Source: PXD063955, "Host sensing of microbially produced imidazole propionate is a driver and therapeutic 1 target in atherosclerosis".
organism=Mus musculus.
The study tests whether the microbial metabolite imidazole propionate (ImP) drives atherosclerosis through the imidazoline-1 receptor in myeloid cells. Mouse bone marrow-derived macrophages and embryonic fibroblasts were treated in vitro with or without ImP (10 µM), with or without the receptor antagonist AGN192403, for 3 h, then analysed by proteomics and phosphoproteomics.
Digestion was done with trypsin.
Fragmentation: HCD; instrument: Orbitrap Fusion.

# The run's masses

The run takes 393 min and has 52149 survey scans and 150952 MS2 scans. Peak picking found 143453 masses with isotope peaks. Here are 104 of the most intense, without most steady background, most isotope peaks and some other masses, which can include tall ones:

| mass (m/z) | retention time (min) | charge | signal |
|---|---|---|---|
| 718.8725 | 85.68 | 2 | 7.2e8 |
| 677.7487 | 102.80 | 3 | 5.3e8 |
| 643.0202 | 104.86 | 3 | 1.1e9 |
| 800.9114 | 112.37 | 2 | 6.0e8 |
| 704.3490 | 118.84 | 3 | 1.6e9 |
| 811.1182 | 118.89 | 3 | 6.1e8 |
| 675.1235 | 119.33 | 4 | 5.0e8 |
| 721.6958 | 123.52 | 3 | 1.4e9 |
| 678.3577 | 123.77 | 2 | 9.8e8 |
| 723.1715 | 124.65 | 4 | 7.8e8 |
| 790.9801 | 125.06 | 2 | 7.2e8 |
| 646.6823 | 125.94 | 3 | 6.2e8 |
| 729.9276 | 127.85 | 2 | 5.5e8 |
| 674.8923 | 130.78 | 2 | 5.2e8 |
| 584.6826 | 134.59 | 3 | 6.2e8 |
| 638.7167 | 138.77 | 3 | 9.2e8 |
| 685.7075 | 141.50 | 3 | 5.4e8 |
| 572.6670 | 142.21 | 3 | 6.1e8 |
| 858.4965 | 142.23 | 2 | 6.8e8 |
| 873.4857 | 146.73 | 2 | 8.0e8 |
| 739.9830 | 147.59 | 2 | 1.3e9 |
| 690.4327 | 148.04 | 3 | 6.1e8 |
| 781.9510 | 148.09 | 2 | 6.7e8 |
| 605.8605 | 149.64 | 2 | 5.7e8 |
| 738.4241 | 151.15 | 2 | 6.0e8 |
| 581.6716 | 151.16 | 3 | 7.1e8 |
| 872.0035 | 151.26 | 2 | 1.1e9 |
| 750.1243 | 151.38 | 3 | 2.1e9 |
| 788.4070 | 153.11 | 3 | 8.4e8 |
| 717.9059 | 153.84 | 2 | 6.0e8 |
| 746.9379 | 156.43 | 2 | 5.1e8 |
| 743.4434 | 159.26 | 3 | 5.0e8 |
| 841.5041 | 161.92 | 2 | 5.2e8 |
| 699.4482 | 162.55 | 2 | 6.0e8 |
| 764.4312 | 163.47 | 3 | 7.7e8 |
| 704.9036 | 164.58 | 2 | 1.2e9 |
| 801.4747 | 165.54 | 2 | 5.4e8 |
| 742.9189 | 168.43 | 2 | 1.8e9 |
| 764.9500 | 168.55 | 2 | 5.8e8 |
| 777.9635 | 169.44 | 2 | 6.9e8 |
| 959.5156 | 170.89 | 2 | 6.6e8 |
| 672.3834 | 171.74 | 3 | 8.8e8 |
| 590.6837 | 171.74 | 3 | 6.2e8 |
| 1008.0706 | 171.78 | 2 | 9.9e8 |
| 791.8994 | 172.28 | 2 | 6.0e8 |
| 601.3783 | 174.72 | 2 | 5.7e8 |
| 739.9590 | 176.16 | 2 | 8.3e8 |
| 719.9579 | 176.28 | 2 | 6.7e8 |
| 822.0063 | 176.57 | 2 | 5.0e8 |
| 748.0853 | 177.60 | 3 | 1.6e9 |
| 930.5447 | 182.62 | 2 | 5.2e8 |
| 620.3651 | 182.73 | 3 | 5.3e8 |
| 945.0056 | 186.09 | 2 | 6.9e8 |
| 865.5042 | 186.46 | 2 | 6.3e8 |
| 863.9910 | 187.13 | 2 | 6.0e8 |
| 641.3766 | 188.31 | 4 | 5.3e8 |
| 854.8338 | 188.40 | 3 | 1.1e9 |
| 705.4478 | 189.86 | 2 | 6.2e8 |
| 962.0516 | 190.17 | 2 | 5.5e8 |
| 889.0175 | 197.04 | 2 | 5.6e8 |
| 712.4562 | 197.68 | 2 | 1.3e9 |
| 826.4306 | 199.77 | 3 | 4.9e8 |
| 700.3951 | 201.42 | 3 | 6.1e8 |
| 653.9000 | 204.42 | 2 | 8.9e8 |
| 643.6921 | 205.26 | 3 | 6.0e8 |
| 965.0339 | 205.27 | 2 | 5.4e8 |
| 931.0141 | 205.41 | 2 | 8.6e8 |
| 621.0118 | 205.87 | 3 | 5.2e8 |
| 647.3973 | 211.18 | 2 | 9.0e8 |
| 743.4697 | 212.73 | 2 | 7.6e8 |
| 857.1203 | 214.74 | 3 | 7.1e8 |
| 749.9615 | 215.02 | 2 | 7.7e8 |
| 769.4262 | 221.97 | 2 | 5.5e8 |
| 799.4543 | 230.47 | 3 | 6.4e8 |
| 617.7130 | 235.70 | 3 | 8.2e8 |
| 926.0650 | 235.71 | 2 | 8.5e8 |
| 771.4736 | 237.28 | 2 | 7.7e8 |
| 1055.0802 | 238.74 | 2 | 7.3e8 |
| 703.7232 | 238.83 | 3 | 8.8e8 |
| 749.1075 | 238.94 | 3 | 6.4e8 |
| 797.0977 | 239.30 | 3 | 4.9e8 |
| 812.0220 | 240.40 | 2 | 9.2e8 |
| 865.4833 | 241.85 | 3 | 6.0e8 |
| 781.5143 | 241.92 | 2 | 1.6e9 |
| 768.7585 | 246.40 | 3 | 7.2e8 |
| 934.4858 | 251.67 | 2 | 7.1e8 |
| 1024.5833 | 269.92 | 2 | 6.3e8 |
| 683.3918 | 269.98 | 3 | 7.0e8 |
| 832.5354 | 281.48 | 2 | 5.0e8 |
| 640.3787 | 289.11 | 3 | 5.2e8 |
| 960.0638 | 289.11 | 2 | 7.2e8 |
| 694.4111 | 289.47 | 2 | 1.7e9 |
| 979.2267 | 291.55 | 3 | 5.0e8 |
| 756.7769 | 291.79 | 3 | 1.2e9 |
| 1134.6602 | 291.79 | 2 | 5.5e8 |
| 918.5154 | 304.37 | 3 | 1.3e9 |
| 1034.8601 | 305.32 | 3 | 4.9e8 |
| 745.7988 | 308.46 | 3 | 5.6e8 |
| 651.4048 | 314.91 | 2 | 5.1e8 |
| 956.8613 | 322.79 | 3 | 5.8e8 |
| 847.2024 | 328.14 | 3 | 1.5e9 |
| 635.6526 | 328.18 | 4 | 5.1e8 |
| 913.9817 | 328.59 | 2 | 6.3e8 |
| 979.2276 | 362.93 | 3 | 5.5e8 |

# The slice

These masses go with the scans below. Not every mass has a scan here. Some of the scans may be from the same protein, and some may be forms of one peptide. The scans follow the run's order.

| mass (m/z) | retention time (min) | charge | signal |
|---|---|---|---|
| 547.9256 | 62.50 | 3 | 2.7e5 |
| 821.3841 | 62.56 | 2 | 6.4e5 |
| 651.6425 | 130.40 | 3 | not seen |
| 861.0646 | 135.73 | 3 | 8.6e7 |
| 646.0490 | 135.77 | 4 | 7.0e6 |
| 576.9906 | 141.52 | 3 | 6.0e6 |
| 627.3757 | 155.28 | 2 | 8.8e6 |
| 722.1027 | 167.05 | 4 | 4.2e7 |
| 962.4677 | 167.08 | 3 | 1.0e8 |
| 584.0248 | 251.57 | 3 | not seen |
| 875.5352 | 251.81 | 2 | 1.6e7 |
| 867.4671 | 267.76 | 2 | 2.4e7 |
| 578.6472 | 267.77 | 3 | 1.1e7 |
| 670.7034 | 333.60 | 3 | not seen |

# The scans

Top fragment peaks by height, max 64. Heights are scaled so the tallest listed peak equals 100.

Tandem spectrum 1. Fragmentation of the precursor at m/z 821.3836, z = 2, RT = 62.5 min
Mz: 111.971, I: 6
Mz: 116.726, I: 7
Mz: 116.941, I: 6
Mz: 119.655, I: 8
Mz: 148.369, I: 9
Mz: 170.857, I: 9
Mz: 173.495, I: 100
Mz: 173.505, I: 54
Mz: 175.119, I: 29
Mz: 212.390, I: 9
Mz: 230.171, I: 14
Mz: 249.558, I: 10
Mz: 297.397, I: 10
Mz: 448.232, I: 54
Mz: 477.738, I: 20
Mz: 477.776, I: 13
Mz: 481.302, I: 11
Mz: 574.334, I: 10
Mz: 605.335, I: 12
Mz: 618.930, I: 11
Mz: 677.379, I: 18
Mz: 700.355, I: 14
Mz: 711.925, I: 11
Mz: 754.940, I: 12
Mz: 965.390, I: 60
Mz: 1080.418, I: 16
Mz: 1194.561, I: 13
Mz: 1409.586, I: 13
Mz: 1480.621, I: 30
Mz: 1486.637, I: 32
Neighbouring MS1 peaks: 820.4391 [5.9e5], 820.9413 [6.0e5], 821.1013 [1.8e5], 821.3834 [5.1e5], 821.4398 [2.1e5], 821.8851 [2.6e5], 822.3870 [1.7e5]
Matched peaks:
175.119	y1 +R
448.232	y3 +SW
965.390	y7
1080.418	y8 +D
677.379	b4
Possible peptides:
1. [TMTpro]-SAVDNC[Carbamidomethyl]QDSWR | 0.90

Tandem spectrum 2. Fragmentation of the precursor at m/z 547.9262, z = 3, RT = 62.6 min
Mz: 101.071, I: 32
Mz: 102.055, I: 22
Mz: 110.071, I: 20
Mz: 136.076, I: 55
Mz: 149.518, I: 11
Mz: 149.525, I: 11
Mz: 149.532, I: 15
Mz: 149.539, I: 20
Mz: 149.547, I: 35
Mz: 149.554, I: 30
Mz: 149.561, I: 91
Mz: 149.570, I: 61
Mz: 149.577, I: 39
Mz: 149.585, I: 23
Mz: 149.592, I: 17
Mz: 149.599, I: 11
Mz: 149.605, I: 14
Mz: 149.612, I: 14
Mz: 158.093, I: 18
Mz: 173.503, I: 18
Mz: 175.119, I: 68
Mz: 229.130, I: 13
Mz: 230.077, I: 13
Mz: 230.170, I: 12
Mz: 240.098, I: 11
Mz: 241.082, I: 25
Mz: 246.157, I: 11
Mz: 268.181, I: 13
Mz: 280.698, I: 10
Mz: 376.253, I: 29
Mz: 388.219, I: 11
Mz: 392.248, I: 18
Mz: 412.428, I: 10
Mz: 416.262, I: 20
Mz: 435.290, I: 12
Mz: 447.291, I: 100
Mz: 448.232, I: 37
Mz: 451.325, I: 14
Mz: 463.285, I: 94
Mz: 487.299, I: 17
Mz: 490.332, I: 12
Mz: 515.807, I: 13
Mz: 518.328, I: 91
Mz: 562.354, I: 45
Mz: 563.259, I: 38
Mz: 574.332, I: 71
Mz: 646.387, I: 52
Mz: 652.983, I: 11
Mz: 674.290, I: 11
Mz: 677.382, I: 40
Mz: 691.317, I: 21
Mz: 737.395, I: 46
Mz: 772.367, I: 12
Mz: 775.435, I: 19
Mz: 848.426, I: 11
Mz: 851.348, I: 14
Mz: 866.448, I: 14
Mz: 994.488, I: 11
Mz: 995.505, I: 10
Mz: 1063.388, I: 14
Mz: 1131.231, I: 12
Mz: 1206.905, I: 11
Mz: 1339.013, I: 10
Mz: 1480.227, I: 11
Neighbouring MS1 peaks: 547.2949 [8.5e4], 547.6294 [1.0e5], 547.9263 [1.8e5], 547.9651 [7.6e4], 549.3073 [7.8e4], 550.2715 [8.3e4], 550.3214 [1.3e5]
The same neutral mass as scan 1, at another charge and at about the same time. The peaks in common include scan 1's b4, y1 and y3.
Matched peaks:
175.119	y1 +R
448.232	y3 +SW
563.259	y4 +D
691.317	y5 +Q
851.348	y6 +C[Carbamidomethyl]
392.248	b1 +[TMTpro]-S
463.285	b2 +A
562.354	b3 +V
677.382	b4 +D
158.093	y1-NH3
674.290	y5-NH3
1063.388	y8-NH3
435.290	a2
101.071	imm(Q)
Possible peptides:
1. [TMTpro]-SAVDNC[Carbamidomethyl]QDSWR | 0.99
Likely also present: [TMTpro]-AAAQEQYSAAVAR (3+), giving y2 246.157, y4 416.262, b2 447.291, y5 487.299, b3 518.328, y6 574.332, b4 646.387, y7 737.395, b5 775.435

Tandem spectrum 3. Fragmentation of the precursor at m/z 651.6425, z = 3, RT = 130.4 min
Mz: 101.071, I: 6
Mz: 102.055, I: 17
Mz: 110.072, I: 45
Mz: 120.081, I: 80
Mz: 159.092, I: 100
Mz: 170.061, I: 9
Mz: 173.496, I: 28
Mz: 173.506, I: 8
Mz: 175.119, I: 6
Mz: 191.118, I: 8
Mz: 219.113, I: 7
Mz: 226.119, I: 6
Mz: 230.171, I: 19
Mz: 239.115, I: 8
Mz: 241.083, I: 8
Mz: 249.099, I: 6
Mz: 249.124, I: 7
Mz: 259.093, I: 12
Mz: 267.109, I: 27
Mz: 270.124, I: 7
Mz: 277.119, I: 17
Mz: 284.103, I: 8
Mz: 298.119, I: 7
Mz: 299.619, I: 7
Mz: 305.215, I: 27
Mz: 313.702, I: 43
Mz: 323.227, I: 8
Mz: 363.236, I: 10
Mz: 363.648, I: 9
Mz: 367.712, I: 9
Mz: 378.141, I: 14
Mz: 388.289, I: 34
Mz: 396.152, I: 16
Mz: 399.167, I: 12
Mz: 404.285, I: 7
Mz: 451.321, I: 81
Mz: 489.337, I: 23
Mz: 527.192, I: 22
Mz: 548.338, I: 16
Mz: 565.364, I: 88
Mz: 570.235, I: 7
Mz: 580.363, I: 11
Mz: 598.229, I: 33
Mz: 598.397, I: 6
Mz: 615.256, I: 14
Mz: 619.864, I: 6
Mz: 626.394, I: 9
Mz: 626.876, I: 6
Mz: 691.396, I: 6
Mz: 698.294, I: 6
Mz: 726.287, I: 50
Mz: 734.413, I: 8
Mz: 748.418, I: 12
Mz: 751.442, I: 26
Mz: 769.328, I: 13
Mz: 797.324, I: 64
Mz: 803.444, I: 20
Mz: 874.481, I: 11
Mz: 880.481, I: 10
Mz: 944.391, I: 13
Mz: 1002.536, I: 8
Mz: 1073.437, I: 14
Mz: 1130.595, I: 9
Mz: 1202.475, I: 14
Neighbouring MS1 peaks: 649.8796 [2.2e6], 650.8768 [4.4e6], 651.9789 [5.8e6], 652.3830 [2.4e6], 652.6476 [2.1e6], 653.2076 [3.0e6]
Matched peaks:
451.321	y1 +K[TMTpro]
565.364	y2 +N
751.442	y3 +W
880.481	y4 +E
267.109	b2 +HE
396.152	b3 +E
527.192	b4 +M
598.229	b5 +A
299.619	b5++
726.287	b6 +Q
363.648	b6++
797.324	b7 +A
399.167	b7++
944.391	b8 +F
1073.437	b9 +E
1202.475	b10 +E
548.338	y2-NH3
734.413	y3-NH3
367.712	y3-NH3++
249.099	b2-H2O
378.141	b3-H2O
239.115	a2
570.235	a5
698.294	a6
769.328	a7
191.118	internal-AF-CO
219.113	internal-AF
241.083	internal-EE-H2O
249.124	internal-FE-CO
259.093	internal-EE
277.119	internal-FE
101.071	imm(Q)
102.055	imm(E)
110.072	imm(H)
120.081	imm(F)
159.092	imm(W)
305.215	intact tag
Possible peptides:
1. HEEMAQAFEEWNK[TMTpro] | 0.99

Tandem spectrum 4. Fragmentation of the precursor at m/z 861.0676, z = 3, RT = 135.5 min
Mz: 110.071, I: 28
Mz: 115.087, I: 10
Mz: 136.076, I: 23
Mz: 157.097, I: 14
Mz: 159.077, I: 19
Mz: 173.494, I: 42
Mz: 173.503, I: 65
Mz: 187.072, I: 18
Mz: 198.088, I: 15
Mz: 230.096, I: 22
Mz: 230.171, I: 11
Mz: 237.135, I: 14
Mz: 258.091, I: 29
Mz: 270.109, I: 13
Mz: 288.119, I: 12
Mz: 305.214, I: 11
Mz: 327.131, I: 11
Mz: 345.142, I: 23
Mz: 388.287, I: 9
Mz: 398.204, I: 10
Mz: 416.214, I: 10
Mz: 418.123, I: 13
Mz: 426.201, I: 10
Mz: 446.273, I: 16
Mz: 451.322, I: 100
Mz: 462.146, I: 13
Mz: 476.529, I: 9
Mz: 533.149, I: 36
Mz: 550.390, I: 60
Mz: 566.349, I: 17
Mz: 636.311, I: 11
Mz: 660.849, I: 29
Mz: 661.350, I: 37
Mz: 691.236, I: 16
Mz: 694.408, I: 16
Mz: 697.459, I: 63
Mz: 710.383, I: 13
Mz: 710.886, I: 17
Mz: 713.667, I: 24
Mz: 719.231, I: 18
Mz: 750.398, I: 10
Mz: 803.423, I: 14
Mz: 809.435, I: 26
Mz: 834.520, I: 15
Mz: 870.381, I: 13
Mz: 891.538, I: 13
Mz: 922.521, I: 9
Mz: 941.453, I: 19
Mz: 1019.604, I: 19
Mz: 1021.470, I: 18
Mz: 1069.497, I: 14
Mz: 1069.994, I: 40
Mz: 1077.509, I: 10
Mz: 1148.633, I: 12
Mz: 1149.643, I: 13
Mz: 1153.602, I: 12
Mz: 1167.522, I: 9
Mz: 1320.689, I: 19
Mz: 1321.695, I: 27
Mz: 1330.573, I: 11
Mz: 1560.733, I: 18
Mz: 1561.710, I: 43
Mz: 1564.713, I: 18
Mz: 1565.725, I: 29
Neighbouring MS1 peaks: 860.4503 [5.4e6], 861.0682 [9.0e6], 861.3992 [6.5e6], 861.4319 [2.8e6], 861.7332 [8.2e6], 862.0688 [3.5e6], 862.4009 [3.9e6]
Matched peaks:
451.322	y1 +K[TMTpro]
550.390	y2 +V
697.459	y3 +F
834.520	y4 +H
891.538	y5 +G
446.273	y5++
1019.604	y7 +GA
1148.633	y8 +E
1320.689	y10 +GD
660.849	y10++
710.383	y11++ +V
803.423	y12++ +W
1069.497	y16++
157.097	b2 +VG
426.201	b5-H2O
270.109	internal-TGE-H2O
288.119	internal-TGE
345.142	internal-GTGE
418.123	internal-PC[Carbamidomethyl]C[Carbamidomethyl]
462.146	internal-C[Carbamidomethyl]DW
533.149	internal-PC[Carbamidomethyl]C[Carbamidomethyl]D
719.231	internal-PC[Carbamidomethyl]C[Carbamidomethyl]DW
110.071	imm(H)
305.214	intact tag
661.350	y10++ 13C
710.886	y11++ 13C
1149.643	y8 13C
1321.695	y10 13C
Possible peptides:
1. VGTGEPC[Carbamidomethyl]C[Carbamidomethyl]DWVGDEGAGHFVK[TMTpro] | 0.99

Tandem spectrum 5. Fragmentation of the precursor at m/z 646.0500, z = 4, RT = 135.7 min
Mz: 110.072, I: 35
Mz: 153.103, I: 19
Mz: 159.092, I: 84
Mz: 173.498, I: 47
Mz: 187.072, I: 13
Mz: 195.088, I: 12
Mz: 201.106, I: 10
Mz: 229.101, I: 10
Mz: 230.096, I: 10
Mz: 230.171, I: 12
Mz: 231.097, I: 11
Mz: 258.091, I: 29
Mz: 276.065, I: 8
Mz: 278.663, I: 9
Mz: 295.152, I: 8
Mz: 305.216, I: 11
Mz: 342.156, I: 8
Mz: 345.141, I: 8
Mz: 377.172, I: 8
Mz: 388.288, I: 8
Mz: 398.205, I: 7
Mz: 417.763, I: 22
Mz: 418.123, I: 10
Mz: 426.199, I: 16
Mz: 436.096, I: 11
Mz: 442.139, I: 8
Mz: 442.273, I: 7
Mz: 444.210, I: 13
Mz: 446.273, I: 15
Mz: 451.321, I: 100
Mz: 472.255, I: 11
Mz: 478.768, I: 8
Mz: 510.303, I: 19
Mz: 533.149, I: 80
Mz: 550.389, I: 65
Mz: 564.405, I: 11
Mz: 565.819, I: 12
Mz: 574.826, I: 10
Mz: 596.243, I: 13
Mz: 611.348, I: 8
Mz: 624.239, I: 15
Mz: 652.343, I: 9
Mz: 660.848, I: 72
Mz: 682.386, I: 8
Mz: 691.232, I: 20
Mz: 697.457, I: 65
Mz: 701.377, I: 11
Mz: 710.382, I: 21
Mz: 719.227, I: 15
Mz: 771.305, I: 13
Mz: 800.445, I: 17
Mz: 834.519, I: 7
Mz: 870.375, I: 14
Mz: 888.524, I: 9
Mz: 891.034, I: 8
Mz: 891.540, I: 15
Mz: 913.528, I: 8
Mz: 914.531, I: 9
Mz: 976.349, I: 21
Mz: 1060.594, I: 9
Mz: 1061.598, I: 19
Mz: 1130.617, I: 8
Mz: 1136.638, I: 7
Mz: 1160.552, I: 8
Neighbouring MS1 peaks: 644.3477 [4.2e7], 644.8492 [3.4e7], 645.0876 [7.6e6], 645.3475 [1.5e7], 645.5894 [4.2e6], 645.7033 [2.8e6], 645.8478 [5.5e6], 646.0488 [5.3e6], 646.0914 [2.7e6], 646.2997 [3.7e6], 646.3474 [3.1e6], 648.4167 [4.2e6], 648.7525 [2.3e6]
Same neutral mass as scan 4, at another charge and at about the same time. Shared peaks include that scan's y1, y2, y3, y4, y5, y5++, y10++ and y11++.
Matched peaks:
451.321	y1 +K[TMTpro]
550.389	y2 +V
697.457	y3 +F
834.519	y4 +H
417.763	y4++
891.540	y5 +G
446.273	y5++
510.303	y7++ +GA
574.826	y8++ +E
660.848	y10++ +GD
710.382	y11++ +V
444.210	b5
976.349	b9
565.819	y8-H2O++
701.377	y11-H2O++
426.199	b5-H2O
187.072	internal-GE
195.088	internal-GH
230.096	internal-PC[Carbamidomethyl]-CO
258.091	internal-PC[Carbamidomethyl]
276.065	internal-C[Carbamidomethyl]D
342.156	internal-GHF
345.141	internal-GTGE
418.123	internal-PC[Carbamidomethyl]C[Carbamidomethyl]
436.096	internal-C[Carbamidomethyl]C[Carbamidomethyl]D
533.149	internal-PC[Carbamidomethyl]C[Carbamidomethyl]D
719.227	internal-PC[Carbamidomethyl]C[Carbamidomethyl]DW
110.072	imm(H)
159.092	imm(W)
305.216	intact tag
Possible peptides:
1. VGTGEPC[Carbamidomethyl]C[Carbamidomethyl]DWVGDEGAGHFVK[TMTpro] | 0.99

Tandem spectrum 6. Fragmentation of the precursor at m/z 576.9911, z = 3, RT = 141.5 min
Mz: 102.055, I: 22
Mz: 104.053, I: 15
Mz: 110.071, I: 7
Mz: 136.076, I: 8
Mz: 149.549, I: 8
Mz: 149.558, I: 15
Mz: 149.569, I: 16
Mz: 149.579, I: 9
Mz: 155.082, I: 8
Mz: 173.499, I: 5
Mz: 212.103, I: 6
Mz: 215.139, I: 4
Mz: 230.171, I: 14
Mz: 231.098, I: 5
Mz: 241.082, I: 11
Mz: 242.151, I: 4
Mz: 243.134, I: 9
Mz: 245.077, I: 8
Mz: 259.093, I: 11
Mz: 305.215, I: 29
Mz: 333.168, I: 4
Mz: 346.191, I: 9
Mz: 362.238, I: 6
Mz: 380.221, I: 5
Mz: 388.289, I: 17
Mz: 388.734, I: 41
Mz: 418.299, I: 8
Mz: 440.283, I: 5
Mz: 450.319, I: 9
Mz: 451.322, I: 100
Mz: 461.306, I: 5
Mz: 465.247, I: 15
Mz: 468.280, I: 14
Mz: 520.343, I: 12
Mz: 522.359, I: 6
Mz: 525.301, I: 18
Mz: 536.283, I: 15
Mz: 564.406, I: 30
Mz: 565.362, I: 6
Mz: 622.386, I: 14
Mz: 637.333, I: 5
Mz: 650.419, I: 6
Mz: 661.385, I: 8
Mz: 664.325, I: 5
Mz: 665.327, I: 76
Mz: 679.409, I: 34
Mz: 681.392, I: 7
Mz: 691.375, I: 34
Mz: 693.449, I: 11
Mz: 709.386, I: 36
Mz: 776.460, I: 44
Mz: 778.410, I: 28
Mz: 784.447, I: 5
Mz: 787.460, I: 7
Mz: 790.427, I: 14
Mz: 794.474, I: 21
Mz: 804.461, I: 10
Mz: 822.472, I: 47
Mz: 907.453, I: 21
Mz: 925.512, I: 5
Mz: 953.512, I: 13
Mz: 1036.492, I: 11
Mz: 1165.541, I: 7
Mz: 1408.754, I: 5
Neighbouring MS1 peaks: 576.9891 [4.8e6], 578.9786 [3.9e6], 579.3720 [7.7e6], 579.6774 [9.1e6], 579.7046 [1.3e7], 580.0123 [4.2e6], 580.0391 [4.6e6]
Matched peaks:
451.322	y1 +K[TMTpro]
565.362	y2 +N
622.386	y3 +G
679.409	y4 +G
776.460	y5 +P
388.734	y5++
468.280	b1 +[TMTpro]-Y
525.301	b2 +G
709.386	b4 +PS
822.472	b5 +L
953.512	b6 +M
380.221	y5-NH3++
691.375	b4-H2O
804.461	b5-H2O
440.283	a1
681.392	a4
794.474	a5
925.512	a6
155.082	internal-GP
212.103	internal-PGG
104.053	imm(M)
136.076	imm(Y)
305.215	intact tag
Possible peptides:
1. [TMTpro]-YGPSLMPGGNK[TMTpro] | 0.99
Likely also present: [TMTpro]-C[Carbamidomethyl]AELEEELK[TMTpro] (3+), giving b2 536.283, y2 564.406, b3 665.327, y3 693.449, b4 778.410, b5 907.453, b6 1036.492, b7 1165.541

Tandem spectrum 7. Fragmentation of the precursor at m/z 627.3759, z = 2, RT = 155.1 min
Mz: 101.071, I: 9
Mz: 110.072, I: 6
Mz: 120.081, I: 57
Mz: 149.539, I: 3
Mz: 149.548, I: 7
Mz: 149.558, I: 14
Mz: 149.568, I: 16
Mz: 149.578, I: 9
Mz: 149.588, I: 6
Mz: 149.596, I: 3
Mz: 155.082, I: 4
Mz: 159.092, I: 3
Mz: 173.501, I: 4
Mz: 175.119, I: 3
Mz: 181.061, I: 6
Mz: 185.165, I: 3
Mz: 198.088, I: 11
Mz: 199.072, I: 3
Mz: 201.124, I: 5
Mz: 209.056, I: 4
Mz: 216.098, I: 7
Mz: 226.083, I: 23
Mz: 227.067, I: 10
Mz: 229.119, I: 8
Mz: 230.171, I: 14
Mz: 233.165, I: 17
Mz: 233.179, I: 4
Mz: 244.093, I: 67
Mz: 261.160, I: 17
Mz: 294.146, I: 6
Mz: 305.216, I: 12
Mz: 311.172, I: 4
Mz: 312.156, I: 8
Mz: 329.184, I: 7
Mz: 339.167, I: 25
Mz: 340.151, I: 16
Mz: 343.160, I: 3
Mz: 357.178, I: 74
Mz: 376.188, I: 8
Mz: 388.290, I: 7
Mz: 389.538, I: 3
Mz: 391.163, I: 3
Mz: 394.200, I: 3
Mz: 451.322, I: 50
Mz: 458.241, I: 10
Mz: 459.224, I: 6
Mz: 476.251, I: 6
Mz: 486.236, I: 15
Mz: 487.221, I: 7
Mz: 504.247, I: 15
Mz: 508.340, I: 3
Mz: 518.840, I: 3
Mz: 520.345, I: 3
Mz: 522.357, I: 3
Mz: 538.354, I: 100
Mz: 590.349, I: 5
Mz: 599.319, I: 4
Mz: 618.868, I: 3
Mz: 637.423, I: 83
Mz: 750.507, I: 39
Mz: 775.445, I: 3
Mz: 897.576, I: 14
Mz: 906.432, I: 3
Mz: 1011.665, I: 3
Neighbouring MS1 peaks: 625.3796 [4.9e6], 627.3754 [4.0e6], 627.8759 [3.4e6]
Matched peaks: no ion series assigned
Possible peptides: not identified

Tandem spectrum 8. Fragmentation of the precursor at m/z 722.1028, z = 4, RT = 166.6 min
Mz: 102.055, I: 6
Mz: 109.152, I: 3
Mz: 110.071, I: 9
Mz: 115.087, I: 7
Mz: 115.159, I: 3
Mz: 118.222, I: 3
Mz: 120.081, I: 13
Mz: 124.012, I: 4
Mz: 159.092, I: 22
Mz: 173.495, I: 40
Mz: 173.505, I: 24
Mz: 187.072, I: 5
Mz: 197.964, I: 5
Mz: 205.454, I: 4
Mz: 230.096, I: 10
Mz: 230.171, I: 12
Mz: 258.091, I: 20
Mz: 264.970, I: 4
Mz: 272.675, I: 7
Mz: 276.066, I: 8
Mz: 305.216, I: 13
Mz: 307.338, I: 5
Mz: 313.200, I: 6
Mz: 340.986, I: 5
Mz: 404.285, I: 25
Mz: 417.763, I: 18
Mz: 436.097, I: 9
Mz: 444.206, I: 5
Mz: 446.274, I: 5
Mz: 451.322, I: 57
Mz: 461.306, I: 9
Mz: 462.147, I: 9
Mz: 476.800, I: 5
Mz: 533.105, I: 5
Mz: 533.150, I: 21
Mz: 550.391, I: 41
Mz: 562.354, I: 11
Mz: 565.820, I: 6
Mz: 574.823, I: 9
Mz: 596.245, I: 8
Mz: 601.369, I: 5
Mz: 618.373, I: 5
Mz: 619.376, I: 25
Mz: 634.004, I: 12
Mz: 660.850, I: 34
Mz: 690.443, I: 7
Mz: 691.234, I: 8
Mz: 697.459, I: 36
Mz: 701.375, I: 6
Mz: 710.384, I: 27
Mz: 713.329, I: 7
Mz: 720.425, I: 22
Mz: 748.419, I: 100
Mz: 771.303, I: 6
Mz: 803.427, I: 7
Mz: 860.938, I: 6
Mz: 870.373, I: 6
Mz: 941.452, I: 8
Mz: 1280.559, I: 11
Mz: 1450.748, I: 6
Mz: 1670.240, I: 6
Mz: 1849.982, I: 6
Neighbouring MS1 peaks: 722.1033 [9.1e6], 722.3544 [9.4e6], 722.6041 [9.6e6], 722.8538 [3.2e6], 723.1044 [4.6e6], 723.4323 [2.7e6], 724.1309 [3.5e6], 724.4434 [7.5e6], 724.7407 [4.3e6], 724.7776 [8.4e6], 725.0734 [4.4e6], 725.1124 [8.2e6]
Relative to scan 4, the neutral mass is about 304.20 Da heavier. Recurring here: scan 4's y1, y2, y3, y5++, y10++, y11++ and y12++. Shifted by that mass: scan 4's b2 to 461.306.
Matched peaks:
451.322	y1 +K[TMTpro]
550.391	y2 +V
697.459	y3 +F
417.763	y4++ +H
446.274	y5++ +G
574.823	y8++ +EGA
660.850	y10++ +GD
710.384	y11++ +V
803.427	y12++ +W
860.938	y13++ +D
713.329	y16+++ +PC[Carbamidomethyl]C[Carbamidomethyl]
404.285	b1 +[TMTpro]-V
461.306	b2 +G
562.354	b3 +T
619.376	b4 +G
748.419	b5 +E
1280.559	b9
565.820	y8-H2O++
701.375	y11-H2O++
601.369	b4-H2O
720.425	a5
187.072	internal-GE
230.096	internal-PC[Carbamidomethyl]-CO
258.091	internal-PC[Carbamidomethyl]
276.066	internal-C[Carbamidomethyl]D
436.097	internal-C[Carbamidomethyl]C[Carbamidomethyl]D
462.147	internal-C[Carbamidomethyl]DW
533.150	internal-PC[Carbamidomethyl]C[Carbamidomethyl]D
102.055	imm(E)
110.071	imm(H)
120.081	imm(F)
159.092	imm(W)
305.216	intact tag
Possible peptides:
1. [TMTpro]-VGTGEPC[Carbamidomethyl]C[Carbamidomethyl]DWVGDEGAGHFVK[TMTpro] | 0.99

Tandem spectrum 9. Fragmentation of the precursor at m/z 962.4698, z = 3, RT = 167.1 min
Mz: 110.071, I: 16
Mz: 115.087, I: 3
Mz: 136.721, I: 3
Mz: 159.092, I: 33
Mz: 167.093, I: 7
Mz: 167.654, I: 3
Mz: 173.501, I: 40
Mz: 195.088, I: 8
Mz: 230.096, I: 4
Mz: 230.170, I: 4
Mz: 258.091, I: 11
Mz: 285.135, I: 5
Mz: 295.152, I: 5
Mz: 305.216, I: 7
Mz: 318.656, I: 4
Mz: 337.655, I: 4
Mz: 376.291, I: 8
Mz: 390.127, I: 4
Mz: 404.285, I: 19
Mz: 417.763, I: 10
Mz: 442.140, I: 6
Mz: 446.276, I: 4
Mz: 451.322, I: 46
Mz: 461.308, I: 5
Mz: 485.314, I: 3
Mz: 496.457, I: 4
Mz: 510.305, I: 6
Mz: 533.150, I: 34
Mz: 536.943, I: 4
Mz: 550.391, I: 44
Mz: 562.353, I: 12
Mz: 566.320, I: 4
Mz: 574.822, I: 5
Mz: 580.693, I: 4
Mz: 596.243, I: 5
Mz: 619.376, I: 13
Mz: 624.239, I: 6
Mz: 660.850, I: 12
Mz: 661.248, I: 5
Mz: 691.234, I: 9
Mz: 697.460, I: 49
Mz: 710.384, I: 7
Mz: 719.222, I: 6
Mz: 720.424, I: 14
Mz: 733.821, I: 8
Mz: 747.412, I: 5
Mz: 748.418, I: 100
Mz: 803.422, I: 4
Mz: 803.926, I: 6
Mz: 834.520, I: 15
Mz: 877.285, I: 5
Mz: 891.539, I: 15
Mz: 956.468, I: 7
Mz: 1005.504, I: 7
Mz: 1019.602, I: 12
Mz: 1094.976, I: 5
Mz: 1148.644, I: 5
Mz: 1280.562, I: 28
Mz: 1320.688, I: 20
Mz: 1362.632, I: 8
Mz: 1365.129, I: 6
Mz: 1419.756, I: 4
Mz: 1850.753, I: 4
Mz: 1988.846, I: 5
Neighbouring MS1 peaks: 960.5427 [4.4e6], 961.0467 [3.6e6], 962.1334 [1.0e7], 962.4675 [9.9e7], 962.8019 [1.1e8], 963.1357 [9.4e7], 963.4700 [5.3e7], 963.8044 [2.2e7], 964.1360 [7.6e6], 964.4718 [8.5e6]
The same neutral mass as scan 8, at another charge and at about the same time. Shared peaks include scan 8's y2, y3, y4++, y5++, y8++, y10++, y11++ and y12++.
Matched peaks:
451.322	y1 +K[TMTpro]
550.391	y2 +V
697.460	y3 +F
834.520	y4 +H
417.763	y4++
891.539	y5 +G
446.276	y5++
1019.602	y7 +GA
510.305	y7++
1148.644	y8 +E
574.822	y8++
1320.688	y10 +GD
660.850	y10++
1419.756	y11 +V
710.384	y11++
803.422	y12++ +W
404.285	b1 +[TMTpro]-V
461.308	b2 +G
562.353	b3 +T
619.376	b4 +G
748.418	b5 +E
1005.504	b7 +PC[Carbamidomethyl]
1280.562	b9 +C[Carbamidomethyl]D
1094.976	b18++
376.291	a1
720.424	a5
956.468	parent-H2O+++
167.093	internal-GH-CO
195.088	internal-GH
230.096	internal-PC[Carbamidomethyl]-CO
258.091	internal-PC[Carbamidomethyl]
285.135	internal-HF
533.150	internal-PC[Carbamidomethyl]C[Carbamidomethyl]D
110.071	imm(H)
159.092	imm(W)
305.216	intact tag
803.926	y12++ 13C
Possible peptides:
1. [TMTpro]-VGTGEPC[Carbamidomethyl]C[Carbamidomethyl]DWVGDEGAGHFVK[TMTpro] | 0.99

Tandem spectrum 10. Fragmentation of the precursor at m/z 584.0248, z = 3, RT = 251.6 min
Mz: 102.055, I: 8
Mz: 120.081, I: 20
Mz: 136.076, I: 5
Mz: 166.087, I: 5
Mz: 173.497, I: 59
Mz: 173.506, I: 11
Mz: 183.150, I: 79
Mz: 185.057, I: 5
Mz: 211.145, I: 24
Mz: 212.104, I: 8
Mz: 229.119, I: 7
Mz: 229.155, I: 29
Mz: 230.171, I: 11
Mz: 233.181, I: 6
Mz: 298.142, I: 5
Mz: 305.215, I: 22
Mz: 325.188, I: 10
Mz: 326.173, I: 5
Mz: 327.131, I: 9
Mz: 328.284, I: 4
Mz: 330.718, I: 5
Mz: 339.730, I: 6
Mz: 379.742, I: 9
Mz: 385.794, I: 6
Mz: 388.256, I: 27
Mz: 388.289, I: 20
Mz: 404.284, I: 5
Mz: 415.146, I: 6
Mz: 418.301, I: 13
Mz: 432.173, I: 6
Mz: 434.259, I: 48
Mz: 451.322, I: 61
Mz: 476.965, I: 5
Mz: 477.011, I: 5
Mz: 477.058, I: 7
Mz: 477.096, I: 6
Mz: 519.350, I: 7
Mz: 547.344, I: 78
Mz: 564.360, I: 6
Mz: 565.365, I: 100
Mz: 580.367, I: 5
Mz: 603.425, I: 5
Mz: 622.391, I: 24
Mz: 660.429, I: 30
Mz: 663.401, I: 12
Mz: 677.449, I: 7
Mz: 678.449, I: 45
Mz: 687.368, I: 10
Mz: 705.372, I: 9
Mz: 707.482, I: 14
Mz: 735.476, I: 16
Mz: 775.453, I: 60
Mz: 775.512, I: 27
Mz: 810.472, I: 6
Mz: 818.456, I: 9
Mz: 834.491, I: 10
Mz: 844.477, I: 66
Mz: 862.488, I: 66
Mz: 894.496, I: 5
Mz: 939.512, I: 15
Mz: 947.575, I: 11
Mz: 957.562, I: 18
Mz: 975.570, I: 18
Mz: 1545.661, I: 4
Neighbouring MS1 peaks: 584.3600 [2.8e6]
Matched peaks:
451.322	y1 +K[TMTpro]
565.365	y2 +N
678.449	y3 +L
339.730	y3++
388.256	y4++ +P
434.259	b1 +[TMTpro]-E
547.344	b2 +L
660.429	b3 +L
775.453	b4 +D
862.488	b5 +S
975.570	b6 +L
379.742	y4-NH3++
844.477	b5-H2O
957.562	b6-H2O
519.350	a2
834.491	a5
947.575	a6
183.150	internal-LP-CO
211.145	internal-LP
229.119	internal-LD
325.188	internal-PLN
102.055	imm(E)
305.215	intact tag
Possible peptides:
1. [TMTpro]-ELLDSLPLNK[TMTpro] | 0.99

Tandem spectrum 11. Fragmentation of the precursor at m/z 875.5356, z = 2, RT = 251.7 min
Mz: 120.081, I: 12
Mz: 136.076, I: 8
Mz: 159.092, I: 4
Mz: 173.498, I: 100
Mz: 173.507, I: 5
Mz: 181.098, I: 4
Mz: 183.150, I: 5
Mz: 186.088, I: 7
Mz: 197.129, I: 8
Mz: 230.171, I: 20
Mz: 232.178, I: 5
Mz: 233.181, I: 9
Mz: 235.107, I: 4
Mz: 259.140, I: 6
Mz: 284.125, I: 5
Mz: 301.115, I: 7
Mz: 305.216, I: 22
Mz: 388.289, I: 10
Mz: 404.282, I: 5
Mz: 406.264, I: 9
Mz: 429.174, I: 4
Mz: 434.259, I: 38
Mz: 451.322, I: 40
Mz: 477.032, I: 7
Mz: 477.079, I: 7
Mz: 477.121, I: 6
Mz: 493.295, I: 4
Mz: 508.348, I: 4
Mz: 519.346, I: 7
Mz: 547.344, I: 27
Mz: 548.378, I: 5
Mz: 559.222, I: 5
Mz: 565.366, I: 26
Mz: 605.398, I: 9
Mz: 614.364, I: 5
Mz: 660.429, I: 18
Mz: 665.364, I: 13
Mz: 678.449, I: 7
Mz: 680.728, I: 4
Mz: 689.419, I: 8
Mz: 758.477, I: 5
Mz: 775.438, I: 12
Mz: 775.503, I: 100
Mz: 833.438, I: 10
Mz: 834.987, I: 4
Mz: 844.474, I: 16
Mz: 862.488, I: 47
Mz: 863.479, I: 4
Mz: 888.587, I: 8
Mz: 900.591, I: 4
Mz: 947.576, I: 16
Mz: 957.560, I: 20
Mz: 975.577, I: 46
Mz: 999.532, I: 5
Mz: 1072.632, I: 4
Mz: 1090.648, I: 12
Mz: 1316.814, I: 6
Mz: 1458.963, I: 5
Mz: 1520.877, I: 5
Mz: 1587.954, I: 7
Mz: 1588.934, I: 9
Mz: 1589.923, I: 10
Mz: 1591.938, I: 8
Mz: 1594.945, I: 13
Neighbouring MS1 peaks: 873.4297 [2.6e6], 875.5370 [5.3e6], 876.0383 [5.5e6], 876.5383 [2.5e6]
The same neutral mass as scan 10, in a different charge state and at about the same time. Shared peaks include that scan's b1, b2, b3, b5, b6, y1, y2 and y3.
Matched peaks:
451.322	y1 +K[TMTpro]
565.366	y2 +N
678.449	y3 +L
775.503	y4 +P
888.587	y5 +L
1090.648	y7 +DS
1316.814	y9 +LL
434.259	b1 +[TMTpro]-E
547.344	b2 +L
660.429	b3 +L
862.488	b5 +DS
975.577	b6 +L
1072.632	b7 +P
758.477	y4-NH3
844.474	b5-H2O
957.560	b6-H2O
406.264	a1
519.346	a2
947.576	a6
305.216	intact tag
Possible peptides:
1. [TMTpro]-ELLDSLPLNK[TMTpro] | 0.99

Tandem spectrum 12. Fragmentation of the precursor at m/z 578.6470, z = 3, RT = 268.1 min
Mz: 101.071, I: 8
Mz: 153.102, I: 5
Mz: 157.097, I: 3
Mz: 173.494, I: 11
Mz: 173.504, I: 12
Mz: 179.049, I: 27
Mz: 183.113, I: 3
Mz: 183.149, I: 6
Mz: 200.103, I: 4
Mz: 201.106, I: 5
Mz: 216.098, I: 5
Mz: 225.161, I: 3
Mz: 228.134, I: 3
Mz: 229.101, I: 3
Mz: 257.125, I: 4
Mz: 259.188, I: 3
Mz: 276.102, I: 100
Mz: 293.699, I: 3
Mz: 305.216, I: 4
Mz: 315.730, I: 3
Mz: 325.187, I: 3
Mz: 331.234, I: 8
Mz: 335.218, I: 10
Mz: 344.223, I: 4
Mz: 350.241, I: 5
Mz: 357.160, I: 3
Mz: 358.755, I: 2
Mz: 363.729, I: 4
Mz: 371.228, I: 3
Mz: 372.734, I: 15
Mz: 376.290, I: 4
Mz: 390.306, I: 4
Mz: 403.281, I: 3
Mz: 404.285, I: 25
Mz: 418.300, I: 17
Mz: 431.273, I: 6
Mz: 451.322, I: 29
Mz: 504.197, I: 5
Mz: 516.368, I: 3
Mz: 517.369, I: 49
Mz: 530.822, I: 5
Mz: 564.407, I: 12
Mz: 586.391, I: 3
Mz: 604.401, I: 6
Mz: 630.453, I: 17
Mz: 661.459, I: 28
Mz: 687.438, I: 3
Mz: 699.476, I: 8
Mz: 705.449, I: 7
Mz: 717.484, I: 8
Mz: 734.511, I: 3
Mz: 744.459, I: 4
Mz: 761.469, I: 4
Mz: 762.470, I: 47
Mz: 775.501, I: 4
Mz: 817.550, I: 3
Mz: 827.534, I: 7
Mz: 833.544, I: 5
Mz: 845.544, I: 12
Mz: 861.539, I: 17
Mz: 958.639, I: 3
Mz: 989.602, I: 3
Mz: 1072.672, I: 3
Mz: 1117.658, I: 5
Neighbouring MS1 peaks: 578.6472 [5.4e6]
Matched peaks:
179.049	y1 +C[Carbamidomethyl]
276.102	y2 +P
504.197	y4 +PM
404.285	b1 +[TMTpro]-V
517.369	b2 +I
604.401	b3 +S
705.449	b4 +T
762.470	b5 +G
861.539	b6 +V
989.602	b7 +Q
1117.658	b9 +AG
586.391	b3-H2O
687.438	b4-H2O
744.459	b5-H2O
376.290	a1
833.544	a6
157.097	internal-GV
200.103	internal-QA
201.106	internal-PM-CO
228.134	internal-VQ
229.101	internal-PM
257.125	internal-QAG
101.071	imm(Q)
305.216	intact tag
Possible peptides:
1. [TMTpro]-VISTGVQAGIPMPC[Carbamidomethyl] | 0.99

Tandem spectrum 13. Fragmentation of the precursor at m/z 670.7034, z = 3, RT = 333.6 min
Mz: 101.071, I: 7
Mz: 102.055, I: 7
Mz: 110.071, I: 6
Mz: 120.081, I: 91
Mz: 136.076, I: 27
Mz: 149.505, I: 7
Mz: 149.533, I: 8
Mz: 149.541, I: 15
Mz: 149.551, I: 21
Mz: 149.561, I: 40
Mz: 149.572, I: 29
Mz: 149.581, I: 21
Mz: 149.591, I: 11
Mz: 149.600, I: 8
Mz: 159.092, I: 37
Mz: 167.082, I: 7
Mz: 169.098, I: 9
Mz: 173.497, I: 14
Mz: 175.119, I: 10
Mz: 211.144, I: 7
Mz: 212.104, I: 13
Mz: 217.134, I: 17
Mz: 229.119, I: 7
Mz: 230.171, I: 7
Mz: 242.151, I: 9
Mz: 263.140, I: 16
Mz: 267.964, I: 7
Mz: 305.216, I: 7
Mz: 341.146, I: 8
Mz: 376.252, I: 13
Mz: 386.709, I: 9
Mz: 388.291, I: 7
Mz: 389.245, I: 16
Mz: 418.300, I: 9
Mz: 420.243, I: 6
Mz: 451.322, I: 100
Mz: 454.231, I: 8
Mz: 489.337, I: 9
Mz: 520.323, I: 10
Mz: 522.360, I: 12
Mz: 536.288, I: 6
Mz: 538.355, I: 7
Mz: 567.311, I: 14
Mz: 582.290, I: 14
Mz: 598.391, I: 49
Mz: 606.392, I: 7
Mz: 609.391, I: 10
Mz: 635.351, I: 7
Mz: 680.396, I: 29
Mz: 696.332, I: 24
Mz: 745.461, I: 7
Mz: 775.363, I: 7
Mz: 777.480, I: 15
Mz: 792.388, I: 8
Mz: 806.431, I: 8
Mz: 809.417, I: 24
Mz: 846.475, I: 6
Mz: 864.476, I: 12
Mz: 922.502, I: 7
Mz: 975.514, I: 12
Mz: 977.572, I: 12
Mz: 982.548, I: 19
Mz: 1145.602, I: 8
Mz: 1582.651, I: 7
Matched peaks:
451.322	y1 +K[TMTpro]
598.391	y2 +F
745.461	y3 +F
975.514	y5 +DD
212.104	b2 +NP
341.146	b3 +E
454.231	b4 +L
582.290	b5 +Q
696.332	b6 +N
809.417	b7 +L
922.502	b8 +L
536.288	y6-NH3++
792.388	b7-NH3
101.071	imm(Q)
102.055	imm(E)
120.081	imm(F)
305.216	intact tag
Possible peptides:
1. NPELQNLLLDDFFK[TMTpro] | 0.99

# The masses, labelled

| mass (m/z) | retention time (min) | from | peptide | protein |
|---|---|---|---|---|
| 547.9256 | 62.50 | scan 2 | [TMTpro]-SAVDNC[Carbamidomethyl]QDSWR | Pgd |
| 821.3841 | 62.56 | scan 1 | [TMTpro]-SAVDNC[Carbamidomethyl]QDSWR | Pgd |
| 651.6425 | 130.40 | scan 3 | HEEMAQAFEEWNK[TMTpro] | Pgd |
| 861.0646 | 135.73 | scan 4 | VGTGEPC[Carbamidomethyl]C[Carbamidomethyl]DWVGDEGAGHFVK[TMTpro] | Pgd |
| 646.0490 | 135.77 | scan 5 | VGTGEPC[Carbamidomethyl]C[Carbamidomethyl]DWVGDEGAGHFVK[TMTpro] | Pgd |
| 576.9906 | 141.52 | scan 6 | [TMTpro]-YGPSLMPGGNK[TMTpro] | Pgd |
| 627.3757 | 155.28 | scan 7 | unassigned | - |
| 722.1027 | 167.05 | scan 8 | [TMTpro]-VGTGEPC[Carbamidomethyl]C[Carbamidomethyl]DWVGDEGAGHFVK[TMTpro] | Pgd |
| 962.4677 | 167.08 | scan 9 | [TMTpro]-VGTGEPC[Carbamidomethyl]C[Carbamidomethyl]DWVGDEGAGHFVK[TMTpro] | Pgd |
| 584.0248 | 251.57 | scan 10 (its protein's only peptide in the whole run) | [TMTpro]-ELLDSLPLNK[TMTpro] | Cdc16 (rests on one peptide) |
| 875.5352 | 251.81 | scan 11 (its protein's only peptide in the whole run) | [TMTpro]-ELLDSLPLNK[TMTpro] | Cdc16 (rests on one peptide) |
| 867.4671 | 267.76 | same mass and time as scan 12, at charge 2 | [TMTpro]-VISTGVQAGIPMPC[Carbamidomethyl] | Pgd |
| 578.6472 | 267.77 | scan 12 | [TMTpro]-VISTGVQAGIPMPC[Carbamidomethyl] | Pgd |
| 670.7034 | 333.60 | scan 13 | NPELQNLLLDDFFK[TMTpro] | Pgd |

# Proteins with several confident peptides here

- Scans 1, 2, 3, 4, 5, 6, 8, 9, 12 and 13: 6 peptides of 6-phosphogluconate dehydrogenase, decarboxylating (Pgd, Q9DCD0). These scans cover residues 137-147, 164-184, 213-225, 383-407 and 409-422 of its 483 residues.